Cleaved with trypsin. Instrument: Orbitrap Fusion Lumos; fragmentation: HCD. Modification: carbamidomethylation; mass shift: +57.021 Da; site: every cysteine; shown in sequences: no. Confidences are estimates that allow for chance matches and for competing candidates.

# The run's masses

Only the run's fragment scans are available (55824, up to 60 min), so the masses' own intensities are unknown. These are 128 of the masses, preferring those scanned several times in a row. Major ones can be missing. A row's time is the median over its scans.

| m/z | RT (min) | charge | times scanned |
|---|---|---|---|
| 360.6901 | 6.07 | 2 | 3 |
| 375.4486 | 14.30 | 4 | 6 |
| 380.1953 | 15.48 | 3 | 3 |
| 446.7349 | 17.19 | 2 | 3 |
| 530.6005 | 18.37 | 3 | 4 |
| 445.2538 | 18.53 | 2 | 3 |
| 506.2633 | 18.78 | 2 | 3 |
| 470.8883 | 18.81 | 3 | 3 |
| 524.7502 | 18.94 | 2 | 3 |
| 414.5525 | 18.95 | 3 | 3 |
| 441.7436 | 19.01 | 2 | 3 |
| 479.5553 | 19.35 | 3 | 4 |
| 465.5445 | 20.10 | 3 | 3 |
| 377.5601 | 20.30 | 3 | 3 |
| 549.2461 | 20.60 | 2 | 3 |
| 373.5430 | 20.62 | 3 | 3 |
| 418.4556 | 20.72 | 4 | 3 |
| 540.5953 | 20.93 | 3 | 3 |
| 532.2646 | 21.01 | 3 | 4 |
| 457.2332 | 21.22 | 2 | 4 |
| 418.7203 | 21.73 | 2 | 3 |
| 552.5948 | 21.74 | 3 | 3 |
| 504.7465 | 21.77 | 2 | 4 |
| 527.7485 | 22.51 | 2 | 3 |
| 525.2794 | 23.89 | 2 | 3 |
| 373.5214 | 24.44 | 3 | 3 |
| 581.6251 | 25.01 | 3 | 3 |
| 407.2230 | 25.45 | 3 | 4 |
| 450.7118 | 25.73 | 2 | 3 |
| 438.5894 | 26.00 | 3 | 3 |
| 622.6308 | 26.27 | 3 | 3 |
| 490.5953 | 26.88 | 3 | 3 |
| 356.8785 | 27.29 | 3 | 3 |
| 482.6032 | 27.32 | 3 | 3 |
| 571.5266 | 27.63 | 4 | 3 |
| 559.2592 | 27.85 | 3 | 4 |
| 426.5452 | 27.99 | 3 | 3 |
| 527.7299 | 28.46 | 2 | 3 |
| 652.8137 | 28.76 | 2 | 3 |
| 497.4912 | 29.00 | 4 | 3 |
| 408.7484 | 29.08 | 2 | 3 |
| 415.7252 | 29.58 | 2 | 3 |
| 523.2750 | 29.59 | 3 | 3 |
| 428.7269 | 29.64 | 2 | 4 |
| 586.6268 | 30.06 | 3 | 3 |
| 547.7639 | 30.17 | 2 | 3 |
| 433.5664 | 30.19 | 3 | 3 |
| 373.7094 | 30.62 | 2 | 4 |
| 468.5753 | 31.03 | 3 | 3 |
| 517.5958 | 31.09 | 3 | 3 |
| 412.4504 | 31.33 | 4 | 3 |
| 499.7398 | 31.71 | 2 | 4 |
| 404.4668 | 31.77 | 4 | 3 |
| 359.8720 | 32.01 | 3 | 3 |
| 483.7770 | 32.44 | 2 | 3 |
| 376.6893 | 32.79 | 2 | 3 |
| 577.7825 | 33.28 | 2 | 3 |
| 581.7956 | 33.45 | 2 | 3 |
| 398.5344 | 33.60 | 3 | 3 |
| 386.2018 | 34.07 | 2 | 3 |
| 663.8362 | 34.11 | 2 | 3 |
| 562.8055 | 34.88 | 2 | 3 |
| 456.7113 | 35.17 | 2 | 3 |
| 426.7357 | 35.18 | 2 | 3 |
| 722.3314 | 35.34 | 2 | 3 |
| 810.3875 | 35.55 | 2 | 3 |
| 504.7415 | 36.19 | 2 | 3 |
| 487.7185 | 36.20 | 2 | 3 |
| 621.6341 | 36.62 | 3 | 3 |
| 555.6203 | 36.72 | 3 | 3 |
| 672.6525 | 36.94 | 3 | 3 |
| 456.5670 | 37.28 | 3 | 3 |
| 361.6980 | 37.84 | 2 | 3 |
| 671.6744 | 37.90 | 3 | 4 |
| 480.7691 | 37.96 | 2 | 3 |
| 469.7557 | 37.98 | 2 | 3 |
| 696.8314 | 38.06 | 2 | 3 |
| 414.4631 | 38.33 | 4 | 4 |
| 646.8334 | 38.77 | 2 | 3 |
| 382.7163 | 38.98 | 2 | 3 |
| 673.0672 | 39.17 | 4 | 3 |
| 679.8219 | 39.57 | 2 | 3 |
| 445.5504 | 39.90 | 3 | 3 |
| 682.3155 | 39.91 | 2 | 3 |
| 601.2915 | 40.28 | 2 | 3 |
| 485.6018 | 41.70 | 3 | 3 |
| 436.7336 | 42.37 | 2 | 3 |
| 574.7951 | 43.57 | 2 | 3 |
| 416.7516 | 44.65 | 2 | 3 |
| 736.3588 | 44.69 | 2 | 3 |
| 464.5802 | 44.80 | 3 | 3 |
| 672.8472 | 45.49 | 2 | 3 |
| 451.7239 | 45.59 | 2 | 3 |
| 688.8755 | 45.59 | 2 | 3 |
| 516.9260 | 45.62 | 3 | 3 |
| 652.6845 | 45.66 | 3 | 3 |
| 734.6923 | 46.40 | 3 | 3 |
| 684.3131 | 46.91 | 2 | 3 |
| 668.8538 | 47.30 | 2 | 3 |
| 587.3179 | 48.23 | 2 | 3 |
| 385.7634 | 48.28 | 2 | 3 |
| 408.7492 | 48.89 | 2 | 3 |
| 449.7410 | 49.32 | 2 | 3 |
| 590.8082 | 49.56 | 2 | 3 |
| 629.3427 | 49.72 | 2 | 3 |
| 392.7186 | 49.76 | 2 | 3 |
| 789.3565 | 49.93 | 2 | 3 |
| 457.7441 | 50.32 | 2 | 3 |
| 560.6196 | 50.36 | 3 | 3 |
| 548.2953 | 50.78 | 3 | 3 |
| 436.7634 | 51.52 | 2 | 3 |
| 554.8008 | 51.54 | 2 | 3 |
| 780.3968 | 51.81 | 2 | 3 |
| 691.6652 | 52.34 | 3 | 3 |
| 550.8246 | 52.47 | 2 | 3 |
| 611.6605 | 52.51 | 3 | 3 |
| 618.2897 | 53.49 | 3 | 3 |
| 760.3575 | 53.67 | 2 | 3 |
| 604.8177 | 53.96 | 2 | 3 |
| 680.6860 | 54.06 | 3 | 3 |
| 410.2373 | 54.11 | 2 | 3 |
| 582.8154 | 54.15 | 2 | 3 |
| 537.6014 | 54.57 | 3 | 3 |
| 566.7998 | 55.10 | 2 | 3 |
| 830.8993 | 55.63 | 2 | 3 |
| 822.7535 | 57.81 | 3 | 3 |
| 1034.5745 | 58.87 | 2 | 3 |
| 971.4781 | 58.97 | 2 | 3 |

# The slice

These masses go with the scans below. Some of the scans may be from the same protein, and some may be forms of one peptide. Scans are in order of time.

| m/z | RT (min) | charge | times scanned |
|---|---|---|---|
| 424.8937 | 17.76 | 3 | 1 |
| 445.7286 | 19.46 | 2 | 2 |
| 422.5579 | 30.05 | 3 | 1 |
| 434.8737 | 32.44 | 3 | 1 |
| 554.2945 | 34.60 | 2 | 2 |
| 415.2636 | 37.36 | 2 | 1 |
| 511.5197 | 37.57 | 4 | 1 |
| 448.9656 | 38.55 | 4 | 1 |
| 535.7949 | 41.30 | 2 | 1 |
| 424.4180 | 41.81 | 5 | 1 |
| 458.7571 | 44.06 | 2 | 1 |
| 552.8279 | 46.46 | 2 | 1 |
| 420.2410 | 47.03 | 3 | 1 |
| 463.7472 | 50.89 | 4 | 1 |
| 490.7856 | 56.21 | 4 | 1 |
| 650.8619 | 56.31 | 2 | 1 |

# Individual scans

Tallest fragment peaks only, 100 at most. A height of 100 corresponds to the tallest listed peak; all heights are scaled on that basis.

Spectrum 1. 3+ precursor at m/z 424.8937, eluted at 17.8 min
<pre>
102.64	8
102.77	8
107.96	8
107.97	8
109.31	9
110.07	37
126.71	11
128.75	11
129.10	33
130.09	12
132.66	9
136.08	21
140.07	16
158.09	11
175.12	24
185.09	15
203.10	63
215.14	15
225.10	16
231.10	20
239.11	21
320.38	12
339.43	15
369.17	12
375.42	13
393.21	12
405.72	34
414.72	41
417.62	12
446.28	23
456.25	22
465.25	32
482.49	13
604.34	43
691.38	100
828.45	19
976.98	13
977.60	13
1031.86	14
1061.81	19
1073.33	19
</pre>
Peak assignments: 175.12 (y1 +R) | 446.28 (y4 +ATV) | 604.34 (y6 +GT) | 691.38 (y7 +S) | 828.45 (y8 +H) | 414.72 (y8²⁺) | 465.25 (y9²⁺ +T) | 231.10 (b2 +TE) | 158.09 (y1-NH3) | 405.72 (y8-H2O²⁺) | 456.25 (y9-H2O²⁺) | 203.10 (a2) | 215.14 (int. IT) | 225.10 (int. HS) | 239.11 (int. TH) | 110.07 (H immonium)
Proposed peptides: {"TEITHSGTATVR": "99%"}

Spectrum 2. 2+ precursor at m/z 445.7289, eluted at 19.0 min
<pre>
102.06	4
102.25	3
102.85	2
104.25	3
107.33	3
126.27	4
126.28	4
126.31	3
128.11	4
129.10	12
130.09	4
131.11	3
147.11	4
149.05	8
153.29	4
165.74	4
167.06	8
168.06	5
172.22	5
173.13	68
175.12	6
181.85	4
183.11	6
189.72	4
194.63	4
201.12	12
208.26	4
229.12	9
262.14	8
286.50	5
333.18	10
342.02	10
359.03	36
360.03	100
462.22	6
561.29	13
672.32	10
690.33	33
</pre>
Peak assignments: 147.11 (y1 +K) | 262.14 (y2 +D) | 333.18 (y3 +A) | 462.22 (y4 +E) | 561.29 (y5 +V) | 690.33 (y6 +E) | 201.12 (b2 +TV) | 129.10 (y1-H2O) | 130.09 (y1-NH3) | 672.32 (y6-H2O) | 183.11 (b2-H2O) | 173.13 (a2) | 229.12 (int. VE) | 102.06 (E immonium)
Proposed peptides: {"TVEVEADK": "99%"}

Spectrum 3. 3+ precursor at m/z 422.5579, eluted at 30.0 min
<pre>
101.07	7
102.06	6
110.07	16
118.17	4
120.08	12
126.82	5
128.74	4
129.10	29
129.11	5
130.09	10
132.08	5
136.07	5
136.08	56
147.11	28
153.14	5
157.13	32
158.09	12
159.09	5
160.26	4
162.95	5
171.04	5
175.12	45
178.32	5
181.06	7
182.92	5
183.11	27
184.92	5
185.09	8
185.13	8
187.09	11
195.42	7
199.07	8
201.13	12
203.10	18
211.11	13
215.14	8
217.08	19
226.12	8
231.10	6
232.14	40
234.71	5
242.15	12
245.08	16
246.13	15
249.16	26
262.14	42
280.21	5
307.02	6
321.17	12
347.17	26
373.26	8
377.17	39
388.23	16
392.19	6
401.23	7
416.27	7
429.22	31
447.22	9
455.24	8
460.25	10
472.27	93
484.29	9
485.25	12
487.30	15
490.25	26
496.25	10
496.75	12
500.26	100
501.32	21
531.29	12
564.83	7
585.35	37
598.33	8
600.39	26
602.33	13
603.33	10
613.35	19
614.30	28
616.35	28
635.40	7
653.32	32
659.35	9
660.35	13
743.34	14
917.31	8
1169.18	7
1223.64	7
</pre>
Peak assignments: 147.11 (y1 +K) | 262.14 (y2 +D) | 377.17 (y3 +D) | 490.25 (y4 +I) | 653.32 (y5 +Y) | 158.09 (b3²⁺ +RTG) | 429.22 (b5 +GG) | 500.26 (b6 +A) | 613.35 (b7 +I) | 129.10 (y1-H2O) | 130.09 (y1-NH3) | 496.25 (y10-NH3²⁺) | 129.11 (a1) | 472.27 (a6) | 585.35 (a7) | 242.15 (int. GAI) | 136.08 (Y immonium)
Proposed peptides: {"RTGGGAIYIDDK": "99%"}

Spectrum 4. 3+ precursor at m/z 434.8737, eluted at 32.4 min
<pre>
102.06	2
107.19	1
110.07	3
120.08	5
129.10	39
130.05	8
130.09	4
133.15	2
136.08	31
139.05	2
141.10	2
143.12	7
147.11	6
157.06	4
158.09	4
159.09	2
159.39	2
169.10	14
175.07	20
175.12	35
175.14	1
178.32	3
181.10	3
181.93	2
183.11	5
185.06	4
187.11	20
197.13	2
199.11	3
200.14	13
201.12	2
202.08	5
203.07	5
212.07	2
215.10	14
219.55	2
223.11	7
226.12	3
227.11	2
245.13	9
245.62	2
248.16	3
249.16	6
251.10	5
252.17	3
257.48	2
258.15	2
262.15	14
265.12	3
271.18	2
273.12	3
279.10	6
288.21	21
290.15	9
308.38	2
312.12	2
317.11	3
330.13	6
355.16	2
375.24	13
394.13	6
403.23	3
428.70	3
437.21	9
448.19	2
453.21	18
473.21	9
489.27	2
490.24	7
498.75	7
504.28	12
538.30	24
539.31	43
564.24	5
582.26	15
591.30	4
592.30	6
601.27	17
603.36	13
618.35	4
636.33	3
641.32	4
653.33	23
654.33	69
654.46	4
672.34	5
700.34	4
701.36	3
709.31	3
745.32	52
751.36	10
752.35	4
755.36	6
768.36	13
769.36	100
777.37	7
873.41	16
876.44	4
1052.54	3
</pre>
Peak assignments: 175.12 (y1 +R) | 290.15 (y2 +D) | 453.21 (y3 +Y) | 227.11 (y3²⁺) | 582.26 (y4 +E) | 745.32 (y5 +Y) | 873.41 (y6 +K) | 437.21 (y6²⁺) | 203.07 (b2 +DS) | 317.11 (b3 +N) | 158.09 (y1-NH3) | 273.12 (y2-NH3) | 564.24 (y4-H2O) | 428.70 (y6-NH3²⁺) | 185.06 (b2-H2O) | 175.07 (a2) | 102.06 (E immonium) | 136.08 (Y immonium)
Proposed peptides: {"DSNIKYEYDR": "99%"}
Probable second peptide in the scan: VDDYISR [z=2] - 215.10 (b2) | 262.15 (y2) | 330.13 (b3) | 375.24 (y3) | 538.30 (y4) | 653.33 (y5) | 768.36 (y6)

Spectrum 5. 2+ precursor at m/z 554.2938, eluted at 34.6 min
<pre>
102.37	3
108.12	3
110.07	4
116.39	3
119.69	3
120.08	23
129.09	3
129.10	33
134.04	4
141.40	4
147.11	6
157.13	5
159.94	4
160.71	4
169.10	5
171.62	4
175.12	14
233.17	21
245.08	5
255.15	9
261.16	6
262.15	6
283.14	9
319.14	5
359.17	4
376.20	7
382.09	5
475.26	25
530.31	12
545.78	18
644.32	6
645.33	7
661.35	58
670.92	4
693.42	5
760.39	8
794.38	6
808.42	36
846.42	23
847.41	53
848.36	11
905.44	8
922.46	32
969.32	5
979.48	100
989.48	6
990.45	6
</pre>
Peak assignments: 175.12 (y1 +R) | 262.15 (y2 +S) | 376.20 (y3 +N) | 475.26 (y4 +V) | 661.35 (y5 +W) | 808.42 (y6 +F) | 922.46 (y7 +N) | 979.48 (y8 +G) | 846.42 (b7) | 359.17 (y3-NH3) | 644.32 (y5-NH3) | 905.44 (y7-NH3) | 169.10 (b2-NH3) | 283.14 (b3-NH3) | 545.78 (parent-NH3²⁺) | 319.14 (int. GNF) | 120.08 (F immonium)
Proposed peptides: {"KGNFWVNSR": "99%"}

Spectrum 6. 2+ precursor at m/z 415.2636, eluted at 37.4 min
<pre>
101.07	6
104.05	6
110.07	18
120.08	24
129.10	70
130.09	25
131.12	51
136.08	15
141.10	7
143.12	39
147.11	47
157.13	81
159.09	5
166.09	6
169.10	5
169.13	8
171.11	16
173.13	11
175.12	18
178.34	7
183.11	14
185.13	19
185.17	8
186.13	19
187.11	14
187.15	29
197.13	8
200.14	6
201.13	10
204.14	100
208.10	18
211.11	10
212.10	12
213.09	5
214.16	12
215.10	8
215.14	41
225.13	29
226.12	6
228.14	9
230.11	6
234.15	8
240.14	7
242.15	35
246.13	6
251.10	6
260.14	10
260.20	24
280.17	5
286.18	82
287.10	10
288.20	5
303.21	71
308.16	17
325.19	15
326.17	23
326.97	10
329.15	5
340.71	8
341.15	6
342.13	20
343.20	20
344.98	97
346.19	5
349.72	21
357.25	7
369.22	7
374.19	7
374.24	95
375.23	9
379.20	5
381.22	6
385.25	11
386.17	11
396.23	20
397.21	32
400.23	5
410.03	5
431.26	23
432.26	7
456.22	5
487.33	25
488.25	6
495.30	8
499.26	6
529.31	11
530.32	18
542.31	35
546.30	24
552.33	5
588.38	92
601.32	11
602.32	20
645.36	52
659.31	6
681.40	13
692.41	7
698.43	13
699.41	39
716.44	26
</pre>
Peak assignments: 147.11 (y1 +K) | 204.14 (y2 +G) | 303.21 (y3 +V) | 374.24 (y4 +A) | 487.33 (y5 +I) | 588.38 (y6 +T) | 716.44 (y7 +Q) | 242.15 (b2 +IQ) | 343.20 (b3 +T) | 129.10 (y1-H2O) | 130.09 (y1-NH3) | 186.13 (y2-H2O) | 187.11 (y2-NH3) | 286.18 (y3-NH3) | 698.43 (y7-H2O) | 699.41 (y7-NH3) | 349.72 (y7-H2O²⁺) | 225.13 (b2-NH3) | 325.19 (b3-H2O) | 326.17 (b3-NH3) | 214.16 (a2) | 228.14 (int. AVG) | 385.25 (int. TIAV) | 101.07 (Q immonium)
Proposed peptides: {"IQTIAVGK": "99%"}

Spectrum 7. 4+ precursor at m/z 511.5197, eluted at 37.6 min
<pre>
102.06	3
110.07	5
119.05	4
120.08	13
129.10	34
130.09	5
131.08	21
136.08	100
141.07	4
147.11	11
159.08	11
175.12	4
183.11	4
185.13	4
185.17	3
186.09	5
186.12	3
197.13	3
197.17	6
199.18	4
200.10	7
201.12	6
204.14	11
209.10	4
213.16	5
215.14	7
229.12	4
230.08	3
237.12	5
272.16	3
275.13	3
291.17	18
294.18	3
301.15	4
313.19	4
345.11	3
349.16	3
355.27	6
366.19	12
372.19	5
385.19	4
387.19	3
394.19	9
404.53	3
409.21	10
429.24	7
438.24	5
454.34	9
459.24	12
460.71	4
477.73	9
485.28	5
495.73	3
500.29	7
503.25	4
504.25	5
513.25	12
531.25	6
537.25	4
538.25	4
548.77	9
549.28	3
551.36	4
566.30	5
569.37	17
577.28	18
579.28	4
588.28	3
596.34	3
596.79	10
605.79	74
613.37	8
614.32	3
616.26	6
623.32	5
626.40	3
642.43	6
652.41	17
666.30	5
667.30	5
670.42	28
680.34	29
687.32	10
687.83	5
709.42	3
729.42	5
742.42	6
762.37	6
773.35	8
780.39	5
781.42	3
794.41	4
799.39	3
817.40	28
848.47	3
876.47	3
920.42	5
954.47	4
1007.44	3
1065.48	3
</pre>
Peak assignments: 147.11 (y1 +K) | 204.14 (y2 +G) | 291.17 (y3 +S) | 438.24 (y4 +F) | 566.30 (y6 +GA) | 623.32 (y7 +G) | 680.34 (y8 +G) | 817.40 (y9 +H) | 409.21 (y9²⁺) | 954.47 (y10 +H) | 477.73 (y10²⁺) | 513.25 (y11²⁺ +A) | 548.77 (y12²⁺ +A) | 577.28 (y13²⁺ +G) | 385.19 (y13³⁺) | 605.79 (y14²⁺ +G) | 687.32 (y15²⁺ +Y) | 355.27 (b3 +KII) | 454.34 (b4 +V) | 569.37 (b5 +D) | 670.42 (b6 +T) | 129.10 (y1-H2O) | 130.09 (y1-NH3) | 186.12 (y2-H2O) | 799.39 (y9-H2O) | 504.25 (y11-H2O²⁺) | 596.79 (y14-H2O²⁺) | 551.36 (b5-H2O) | 652.41 (b6-H2O) | 794.41 (b17-H2O²⁺) | 642.43 (a6) | 185.17 (int. IV-CO) | 186.09 (int. GGA) | 200.10 (int. GAA) | 209.10 (int. AH) | 213.16 (int. IV) | 275.13 (int. HH) | 429.24 (int. IVDT) | 110.07 (H immonium) | 120.08 (F immonium) | 136.08 (Y immonium)
Proposed peptides: {"KIIVDTYGGAAHHGGGAFSGK": "99%"}

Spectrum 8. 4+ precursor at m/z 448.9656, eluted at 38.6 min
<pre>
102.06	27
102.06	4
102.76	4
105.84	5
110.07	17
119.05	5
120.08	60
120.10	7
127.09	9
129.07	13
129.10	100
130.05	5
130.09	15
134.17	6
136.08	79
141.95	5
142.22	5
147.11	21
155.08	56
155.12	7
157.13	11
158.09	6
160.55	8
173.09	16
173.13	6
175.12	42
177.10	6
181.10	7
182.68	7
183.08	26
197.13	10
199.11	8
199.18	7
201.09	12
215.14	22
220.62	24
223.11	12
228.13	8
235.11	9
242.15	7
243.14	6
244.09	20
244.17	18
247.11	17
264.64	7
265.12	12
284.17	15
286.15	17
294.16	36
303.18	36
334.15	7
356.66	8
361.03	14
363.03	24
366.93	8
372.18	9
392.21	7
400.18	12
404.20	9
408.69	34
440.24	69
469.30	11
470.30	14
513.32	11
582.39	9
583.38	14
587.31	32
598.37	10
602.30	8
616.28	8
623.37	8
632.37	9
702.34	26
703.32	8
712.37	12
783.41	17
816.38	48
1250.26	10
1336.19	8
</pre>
Peak assignments: 175.12 (y1 +R) | 303.18 (y2 +Q) | 440.24 (y3 +H) | 220.62 (y3²⁺) | 587.31 (y4 +F) | 294.16 (y4²⁺) | 702.34 (y5 +D) | 816.38 (y6 +N) | 408.69 (y6²⁺) | 201.09 (b2 +EA) | 158.09 (y1-NH3) | 286.15 (y2-NH3) | 400.18 (y6-NH3²⁺) | 183.08 (b2-H2O) | 102.06 (a1) | 173.09 (a2) | 228.13 (int. IN) | 244.09 (int. NE) | 110.07 (H immonium) | 120.08 (F immonium) | 136.08 (Y immonium)
Proposed peptides: {"EAEYKNEINDFHQR": "99%"}

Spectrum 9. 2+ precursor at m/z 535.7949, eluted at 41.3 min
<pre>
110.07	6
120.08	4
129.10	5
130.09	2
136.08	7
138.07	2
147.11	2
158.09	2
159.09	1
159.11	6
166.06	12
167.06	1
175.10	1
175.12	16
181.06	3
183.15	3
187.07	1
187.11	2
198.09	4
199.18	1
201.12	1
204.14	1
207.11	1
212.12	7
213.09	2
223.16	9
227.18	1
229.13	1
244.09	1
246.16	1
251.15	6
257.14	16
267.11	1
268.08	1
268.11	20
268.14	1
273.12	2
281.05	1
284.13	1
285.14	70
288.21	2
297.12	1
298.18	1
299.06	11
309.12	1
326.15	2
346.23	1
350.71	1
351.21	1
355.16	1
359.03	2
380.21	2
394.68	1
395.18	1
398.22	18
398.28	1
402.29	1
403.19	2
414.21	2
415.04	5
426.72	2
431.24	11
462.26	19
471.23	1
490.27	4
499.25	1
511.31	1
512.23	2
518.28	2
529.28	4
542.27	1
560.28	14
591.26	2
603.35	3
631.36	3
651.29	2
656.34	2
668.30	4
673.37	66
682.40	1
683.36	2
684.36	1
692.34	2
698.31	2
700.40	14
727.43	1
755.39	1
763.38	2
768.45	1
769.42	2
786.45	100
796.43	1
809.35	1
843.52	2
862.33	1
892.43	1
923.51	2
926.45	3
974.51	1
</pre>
Peak assignments: 175.12 (y1 +R) | 246.16 (y2 +A) | 431.24 (y4 +NA) | 560.28 (y5 +E) | 673.37 (y6 +L) | 786.45 (y7 +I) | 923.51 (y8 +H) | 462.26 (y8²⁺) | 285.14 (b2 +FH) | 398.22 (b3 +I) | 511.31 (b4 +L) | 158.09 (y1-NH3) | 229.13 (y2-NH3) | 414.21 (y4-NH3) | 542.27 (y5-H2O) | 656.34 (y6-NH3) | 768.45 (y7-H2O) | 769.42 (y7-NH3) | 380.21 (b3-H2O) | 257.14 (a2) | 199.18 (int. IL-CO) | 223.16 (int. HI-CO) | 227.18 (int. IL) | 244.09 (int. EN) | 251.15 (int. HI) | 110.07 (H immonium) | 120.08 (F immonium)
Proposed peptides: {"FHILENAAR": "99%"}

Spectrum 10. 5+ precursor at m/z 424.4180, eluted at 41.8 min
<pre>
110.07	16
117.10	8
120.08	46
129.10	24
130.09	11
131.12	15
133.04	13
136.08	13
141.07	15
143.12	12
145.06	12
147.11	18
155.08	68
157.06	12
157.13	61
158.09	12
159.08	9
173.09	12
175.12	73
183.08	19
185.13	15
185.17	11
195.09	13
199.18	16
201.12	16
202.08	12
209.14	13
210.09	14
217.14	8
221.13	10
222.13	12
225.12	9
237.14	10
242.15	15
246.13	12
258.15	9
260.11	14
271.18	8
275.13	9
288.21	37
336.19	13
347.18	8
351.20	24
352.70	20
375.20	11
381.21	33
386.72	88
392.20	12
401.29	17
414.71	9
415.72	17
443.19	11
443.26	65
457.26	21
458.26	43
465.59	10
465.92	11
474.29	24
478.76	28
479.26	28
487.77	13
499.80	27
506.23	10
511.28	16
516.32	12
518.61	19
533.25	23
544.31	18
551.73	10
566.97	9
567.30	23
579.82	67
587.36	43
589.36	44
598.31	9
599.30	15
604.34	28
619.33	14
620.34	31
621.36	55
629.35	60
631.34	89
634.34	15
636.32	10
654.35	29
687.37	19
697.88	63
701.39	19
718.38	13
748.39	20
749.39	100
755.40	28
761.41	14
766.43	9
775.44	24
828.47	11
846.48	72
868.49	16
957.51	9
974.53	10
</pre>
Peak assignments: 175.12 (y1 +R) | 458.26 (y3 +PW) | 336.19 (y5²⁺ +GR) | 386.72 (y6²⁺ +T) | 258.15 (y6³⁺) | 443.26 (y7²⁺ +L) | 499.80 (y8²⁺ +I) | 579.82 (y9²⁺ +C) | 629.35 (y10²⁺ +V) | 697.88 (y11²⁺ +H) | 465.59 (y11³⁺) | 511.28 (y12³⁺ +H) | 158.09 (y1-NH3) | 654.35 (y5-NH3) | 755.40 (y6-NH3) | 868.49 (y7-NH3) | 183.08 (b2-H2O) | 551.73 (b10-H2O²⁺) | 173.09 (a2) | 110.07 (H immonium) | 133.04 (C(cam) immonium) | 465.92 (y11³⁺ isotope)
Proposed peptides: {"EASNQGHHVCILTGRPWR": "99%"}

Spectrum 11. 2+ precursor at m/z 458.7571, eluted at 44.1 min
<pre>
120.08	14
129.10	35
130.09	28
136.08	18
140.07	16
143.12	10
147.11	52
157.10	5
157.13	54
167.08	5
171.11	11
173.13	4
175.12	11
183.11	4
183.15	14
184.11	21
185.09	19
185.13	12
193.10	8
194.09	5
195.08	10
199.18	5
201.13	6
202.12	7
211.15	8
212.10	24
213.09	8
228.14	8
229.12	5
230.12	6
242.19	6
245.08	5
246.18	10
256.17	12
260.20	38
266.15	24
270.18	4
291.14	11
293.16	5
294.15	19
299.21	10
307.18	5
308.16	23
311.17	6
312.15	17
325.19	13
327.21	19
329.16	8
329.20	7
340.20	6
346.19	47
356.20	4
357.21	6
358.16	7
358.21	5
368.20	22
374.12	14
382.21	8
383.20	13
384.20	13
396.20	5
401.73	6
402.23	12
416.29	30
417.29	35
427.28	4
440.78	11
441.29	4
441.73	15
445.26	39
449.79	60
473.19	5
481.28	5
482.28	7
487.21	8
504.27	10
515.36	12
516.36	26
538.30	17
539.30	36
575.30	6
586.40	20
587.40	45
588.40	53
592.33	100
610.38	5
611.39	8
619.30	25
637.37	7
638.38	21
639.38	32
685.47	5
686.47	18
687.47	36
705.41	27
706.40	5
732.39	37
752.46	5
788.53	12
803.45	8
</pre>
Peak assignments: 175.12 (y1 +R) | 346.19 (y4 +GGG) | 445.26 (y5 +V) | 592.33 (y6 +F) | 705.41 (y7 +I) | 401.73 (y8²⁺ +P) | 212.10 (b2 +NP) | 325.19 (b3 +I) | 329.16 (y4-NH3) | 575.30 (y6-NH3) | 194.09 (b2-H2O) | 195.08 (b2-NH3) | 307.18 (b3-H2O) | 308.16 (b3-NH3) | 184.11 (a2) | 120.08 (F immonium)
Proposed peptides: {"NPIFVGGGR": "99%"}

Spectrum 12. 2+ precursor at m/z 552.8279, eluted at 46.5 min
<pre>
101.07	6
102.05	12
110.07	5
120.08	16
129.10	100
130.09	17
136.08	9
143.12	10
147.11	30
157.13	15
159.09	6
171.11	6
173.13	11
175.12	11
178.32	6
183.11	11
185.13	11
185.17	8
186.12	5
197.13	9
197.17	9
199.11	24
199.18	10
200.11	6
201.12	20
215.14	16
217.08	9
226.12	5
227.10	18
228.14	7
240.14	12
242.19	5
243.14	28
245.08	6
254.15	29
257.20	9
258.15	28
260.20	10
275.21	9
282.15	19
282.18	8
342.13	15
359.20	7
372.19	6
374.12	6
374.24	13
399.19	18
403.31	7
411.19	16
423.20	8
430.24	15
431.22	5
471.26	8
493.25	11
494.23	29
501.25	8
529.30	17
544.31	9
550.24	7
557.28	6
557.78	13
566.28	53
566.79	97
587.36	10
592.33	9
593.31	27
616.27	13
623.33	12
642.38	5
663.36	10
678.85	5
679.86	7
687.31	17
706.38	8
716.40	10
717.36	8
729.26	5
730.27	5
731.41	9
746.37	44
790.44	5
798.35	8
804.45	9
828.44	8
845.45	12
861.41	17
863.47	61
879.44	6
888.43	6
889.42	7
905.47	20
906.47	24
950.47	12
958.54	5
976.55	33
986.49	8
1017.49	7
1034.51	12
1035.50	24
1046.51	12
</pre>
Peak assignments: 147.11 (y1 +K) | 260.20 (y2 +L) | 374.24 (y3 +N) | 587.36 (y5 +NV) | 716.40 (y6 +E) | 863.47 (y7 +F) | 976.55 (y8 +L) | 242.19 (b2 +KL) | 731.41 (b6) | 845.45 (b7 +N) | 958.54 (b8 +L) | 129.10 (y1-H2O) | 130.09 (y1-NH3) | 828.44 (b7-NH3) | 471.26 (b8-NH3²⁺) | 544.31 (parent-NH3²⁺) | 102.05 (E immonium) | 120.08 (F immonium)
Proposed peptides: {"KLFENVNLK": "99%"}

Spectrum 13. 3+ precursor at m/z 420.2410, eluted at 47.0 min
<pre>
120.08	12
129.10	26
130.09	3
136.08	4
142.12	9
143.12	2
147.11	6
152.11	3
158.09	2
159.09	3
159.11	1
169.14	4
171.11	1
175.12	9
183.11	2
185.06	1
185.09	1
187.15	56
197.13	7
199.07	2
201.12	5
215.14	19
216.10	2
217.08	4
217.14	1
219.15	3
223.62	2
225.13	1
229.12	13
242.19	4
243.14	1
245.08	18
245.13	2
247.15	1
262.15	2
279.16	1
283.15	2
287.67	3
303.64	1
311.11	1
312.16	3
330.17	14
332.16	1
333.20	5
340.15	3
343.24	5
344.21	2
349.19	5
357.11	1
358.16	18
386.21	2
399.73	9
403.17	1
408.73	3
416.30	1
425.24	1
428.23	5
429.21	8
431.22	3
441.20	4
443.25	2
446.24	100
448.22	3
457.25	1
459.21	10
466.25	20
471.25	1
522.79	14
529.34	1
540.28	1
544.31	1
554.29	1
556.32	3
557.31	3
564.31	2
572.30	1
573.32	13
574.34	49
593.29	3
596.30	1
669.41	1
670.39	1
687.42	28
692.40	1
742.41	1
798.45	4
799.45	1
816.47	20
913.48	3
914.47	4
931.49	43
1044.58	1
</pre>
Peak assignments: 175.12 (y1 +R) | 262.15 (y2 +S) | 349.19 (y3 +S) | 446.24 (y4 +P) | 223.62 (y4²⁺) | 574.34 (y5 +K) | 287.67 (y5²⁺) | 687.42 (y6 +I) | 344.21 (y6²⁺) | 816.47 (y7 +E) | 408.73 (y7²⁺) | 931.49 (y8 +D) | 466.25 (y8²⁺) | 1044.58 (y9 +L) | 522.79 (y9²⁺) | 573.32 (y10²⁺ +T) | 215.14 (b2 +IT) | 443.25 (b4 +LD) | 572.30 (b5 +E) | 158.09 (y1-NH3) | 245.13 (y2-NH3) | 332.16 (y3-NH3) | 428.23 (y4-H2O) | 429.21 (y4-NH3) | 556.32 (y5-H2O) | 557.31 (y5-NH3) | 279.16 (y5-NH3²⁺) | 669.41 (y6-H2O) | 670.39 (y6-NH3) | 798.45 (y7-H2O) | 399.73 (y7-H2O²⁺) | 913.48 (y8-H2O) | 914.47 (y8-NH3) | 457.25 (y8-H2O²⁺) | 564.31 (y10-H2O²⁺) | 197.13 (b2-H2O) | 425.24 (b4-H2O) | 554.29 (b5-H2O) | 187.15 (a2) | 544.31 (a5) | 185.09 (int. PS) | 201.12 (int. LD-CO) | 217.08 (int. DE-CO) | 225.13 (int. EI-H2O) | 229.12 (int. LD) | 242.19 (int. IK) | 243.14 (int. EI) | 245.08 (int. DE) | 312.16 (int. TLD-H2O) | 330.17 (int. TLD) | 340.15 (int. LDE-H2O) | 358.16 (int. LDE) | 459.21 (int. TLDE) | 471.25 (int. LDEI)
Proposed peptides: {"ITLDEIKPSSR": "99%"}

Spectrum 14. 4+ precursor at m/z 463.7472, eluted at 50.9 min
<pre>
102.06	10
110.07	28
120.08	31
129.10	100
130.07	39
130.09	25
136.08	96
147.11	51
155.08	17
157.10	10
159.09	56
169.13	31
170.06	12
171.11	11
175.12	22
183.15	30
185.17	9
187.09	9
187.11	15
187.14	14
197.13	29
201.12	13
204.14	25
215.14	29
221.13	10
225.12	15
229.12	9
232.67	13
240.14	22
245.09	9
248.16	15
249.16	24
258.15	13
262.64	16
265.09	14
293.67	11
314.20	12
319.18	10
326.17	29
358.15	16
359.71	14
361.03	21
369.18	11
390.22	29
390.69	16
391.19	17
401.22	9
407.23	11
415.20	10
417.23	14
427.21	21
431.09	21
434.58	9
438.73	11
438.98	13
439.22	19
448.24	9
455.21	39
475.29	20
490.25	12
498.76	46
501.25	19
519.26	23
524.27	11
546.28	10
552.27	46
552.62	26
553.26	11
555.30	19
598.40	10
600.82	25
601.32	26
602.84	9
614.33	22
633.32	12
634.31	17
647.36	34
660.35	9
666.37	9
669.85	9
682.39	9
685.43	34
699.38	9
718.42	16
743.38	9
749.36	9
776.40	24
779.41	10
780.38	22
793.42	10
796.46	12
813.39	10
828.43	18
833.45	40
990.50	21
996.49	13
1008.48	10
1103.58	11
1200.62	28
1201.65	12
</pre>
Peak assignments: 147.11 (y1 +K) | 248.16 (y2 +T) | 475.29 (y5 +GVA) | 718.42 (y7 +DK) | 359.71 (y7²⁺) | 833.45 (y8 +D) | 417.23 (y8²⁺) | 498.76 (y9²⁺ +Y) | 555.30 (y10²⁺ +L) | 258.15 (b2 +KE) | 614.33 (b5 +LGW) | 743.38 (b6 +E) | 129.10 (y1-H2O) | 130.09 (y1-NH3) | 201.12 (y4-NH3²⁺) | 240.14 (b2-H2O) | 102.06 (E immonium) | 136.08 (Y immonium) | 159.09 (W immonium)
Proposed peptides: {"KELGWELYDDKGVATK": "99%"}

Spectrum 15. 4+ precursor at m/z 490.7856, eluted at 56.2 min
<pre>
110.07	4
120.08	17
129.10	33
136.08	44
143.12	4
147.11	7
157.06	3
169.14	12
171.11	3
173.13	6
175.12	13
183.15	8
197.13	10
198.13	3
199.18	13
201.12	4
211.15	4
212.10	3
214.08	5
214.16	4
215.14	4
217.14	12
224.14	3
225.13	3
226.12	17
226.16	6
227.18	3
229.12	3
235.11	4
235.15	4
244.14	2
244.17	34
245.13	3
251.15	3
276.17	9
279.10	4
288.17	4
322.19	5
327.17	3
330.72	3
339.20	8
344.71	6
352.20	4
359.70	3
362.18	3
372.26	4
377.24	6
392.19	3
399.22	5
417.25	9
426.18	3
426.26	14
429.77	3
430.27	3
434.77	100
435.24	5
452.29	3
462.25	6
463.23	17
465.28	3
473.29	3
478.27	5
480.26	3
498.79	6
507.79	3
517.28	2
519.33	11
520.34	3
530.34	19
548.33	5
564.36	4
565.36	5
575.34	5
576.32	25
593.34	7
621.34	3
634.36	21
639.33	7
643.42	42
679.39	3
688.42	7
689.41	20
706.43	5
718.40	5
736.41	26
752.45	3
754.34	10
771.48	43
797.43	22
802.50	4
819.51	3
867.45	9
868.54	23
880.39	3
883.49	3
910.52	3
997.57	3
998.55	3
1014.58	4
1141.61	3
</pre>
Peak assignments: 147.11 (y1 +K) | 244.17 (y2 +P) | 372.26 (y3 +K) | 519.33 (y4 +F) | 634.36 (y5 +D) | 797.43 (y6 +Y) | 399.22 (y6²⁺) | 910.52 (y7 +L) | 1141.61 (y10 +GSS) | 480.26 (b4) | 593.34 (b5 +L) | 706.43 (b6 +L) | 819.51 (b7 +I) | 129.10 (y1-H2O) | 226.16 (y2-H2O) | 224.14 (b2-H2O) | 225.13 (b2-NH3) | 462.25 (b4-H2O) | 463.23 (b4-NH3) | 575.34 (b5-H2O) | 576.32 (b5-NH3) | 288.17 (b5-H2O²⁺) | 688.42 (b6-H2O) | 689.41 (b6-NH3) | 344.71 (b6-H2O²⁺) | 802.50 (b7-NH3) | 429.77 (b8-H2O²⁺) | 473.29 (b9-H2O²⁺) | 517.28 (b10-NH3²⁺) | 214.16 (a2) | 352.20 (int. LTH) | 392.19 (int. LYD) | 465.28 (int. LTHL) | 110.07 (H immonium) | 120.08 (F immonium) | 136.08 (Y immonium) | 430.27 (b8-H2O²⁺ isotope)
Proposed peptides: {"QLTHLLIGSSLYDFKPK": "90%"}

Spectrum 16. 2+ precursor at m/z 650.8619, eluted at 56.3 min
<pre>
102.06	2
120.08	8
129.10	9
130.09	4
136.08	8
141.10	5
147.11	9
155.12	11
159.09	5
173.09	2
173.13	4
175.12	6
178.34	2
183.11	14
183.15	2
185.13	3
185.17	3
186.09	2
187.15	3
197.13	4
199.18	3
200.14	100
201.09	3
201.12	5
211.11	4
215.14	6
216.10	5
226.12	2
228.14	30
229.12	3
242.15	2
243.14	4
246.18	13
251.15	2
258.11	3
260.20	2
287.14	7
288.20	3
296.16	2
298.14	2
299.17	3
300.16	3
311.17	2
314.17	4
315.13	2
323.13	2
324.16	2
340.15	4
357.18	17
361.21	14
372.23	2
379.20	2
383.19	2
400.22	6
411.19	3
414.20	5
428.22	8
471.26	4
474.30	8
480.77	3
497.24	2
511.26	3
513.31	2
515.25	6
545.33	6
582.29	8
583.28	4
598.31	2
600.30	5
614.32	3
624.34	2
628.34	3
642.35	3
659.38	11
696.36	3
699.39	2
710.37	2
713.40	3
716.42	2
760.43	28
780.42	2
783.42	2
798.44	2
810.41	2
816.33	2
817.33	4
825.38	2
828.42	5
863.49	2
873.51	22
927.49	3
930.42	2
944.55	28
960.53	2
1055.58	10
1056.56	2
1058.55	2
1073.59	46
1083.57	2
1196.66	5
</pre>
Peak assignments: 147.11 (y1 +K) | 246.18 (y2 +V) | 361.21 (y3 +D) | 474.30 (y4 +I) | 545.33 (y5 +A) | 659.38 (y6 +N) | 760.43 (y7 +T) | 873.51 (y8 +L) | 944.55 (y9 +A) | 1073.59 (y10 +E) | 228.14 (b2 +NI) | 357.18 (b3 +E) | 428.22 (b4 +A) | 642.35 (b6 +LT) | 129.10 (y1-H2O) | 130.09 (y1-NH3) | 1055.58 (y10-H2O) | 1056.56 (y10-NH3) | 211.11 (b2-NH3) | 340.15 (b3-NH3) | 411.19 (b4-NH3) | 624.34 (b6-H2O) | 200.14 (a2) | 400.22 (a4) | 173.09 (int. EA-CO) | 185.13 (int. AL) | 186.09 (int. NA) | 187.15 (int. LT-CO) | 197.13 (int. LT-H2O) | 201.09 (int. EA) | 201.12 (int. ID-CO) | 215.14 (int. LT) | 216.10 (int. TN) | 229.12 (int. ID) | 243.14 (int. IE) | 287.14 (int. TNA) | 296.16 (int. IEA-H2O) | 299.17 (int. NAI) | 300.16 (int. AID) | 314.17 (int. IEA) | 414.20 (int. NAID) | 102.06 (E immonium)
Proposed peptides: {"NIEALTNAIDVK": "99%"}

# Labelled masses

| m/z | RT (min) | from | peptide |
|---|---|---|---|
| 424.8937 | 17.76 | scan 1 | TEITHSGTATVR |
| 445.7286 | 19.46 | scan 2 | TVEVEADK |
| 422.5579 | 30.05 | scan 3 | RTGGGAIYIDDK |
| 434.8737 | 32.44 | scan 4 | DSNIKYEYDR |
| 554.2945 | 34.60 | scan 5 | KGNFWVNSR |
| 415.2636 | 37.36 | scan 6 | IQTIAVGK |
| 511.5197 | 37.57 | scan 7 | KIIVDTYGGAAHHGGGAFSGK |
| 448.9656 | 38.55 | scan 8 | EAEYKNEINDFHQR |
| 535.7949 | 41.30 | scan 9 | FHILENAAR |
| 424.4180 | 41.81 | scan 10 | EASNQGHHVCILTGRPWR |
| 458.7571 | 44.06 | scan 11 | NPIFVGGGR |
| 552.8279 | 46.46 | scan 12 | KLFENVNLK |
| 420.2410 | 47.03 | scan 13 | ITLDEIKPSSR |
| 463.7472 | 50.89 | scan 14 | KELGWELYDDKGVATK |
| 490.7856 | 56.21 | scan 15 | QLTHLLIGSSLYDFKPK |
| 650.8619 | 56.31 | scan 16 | NIEALTNAIDVK |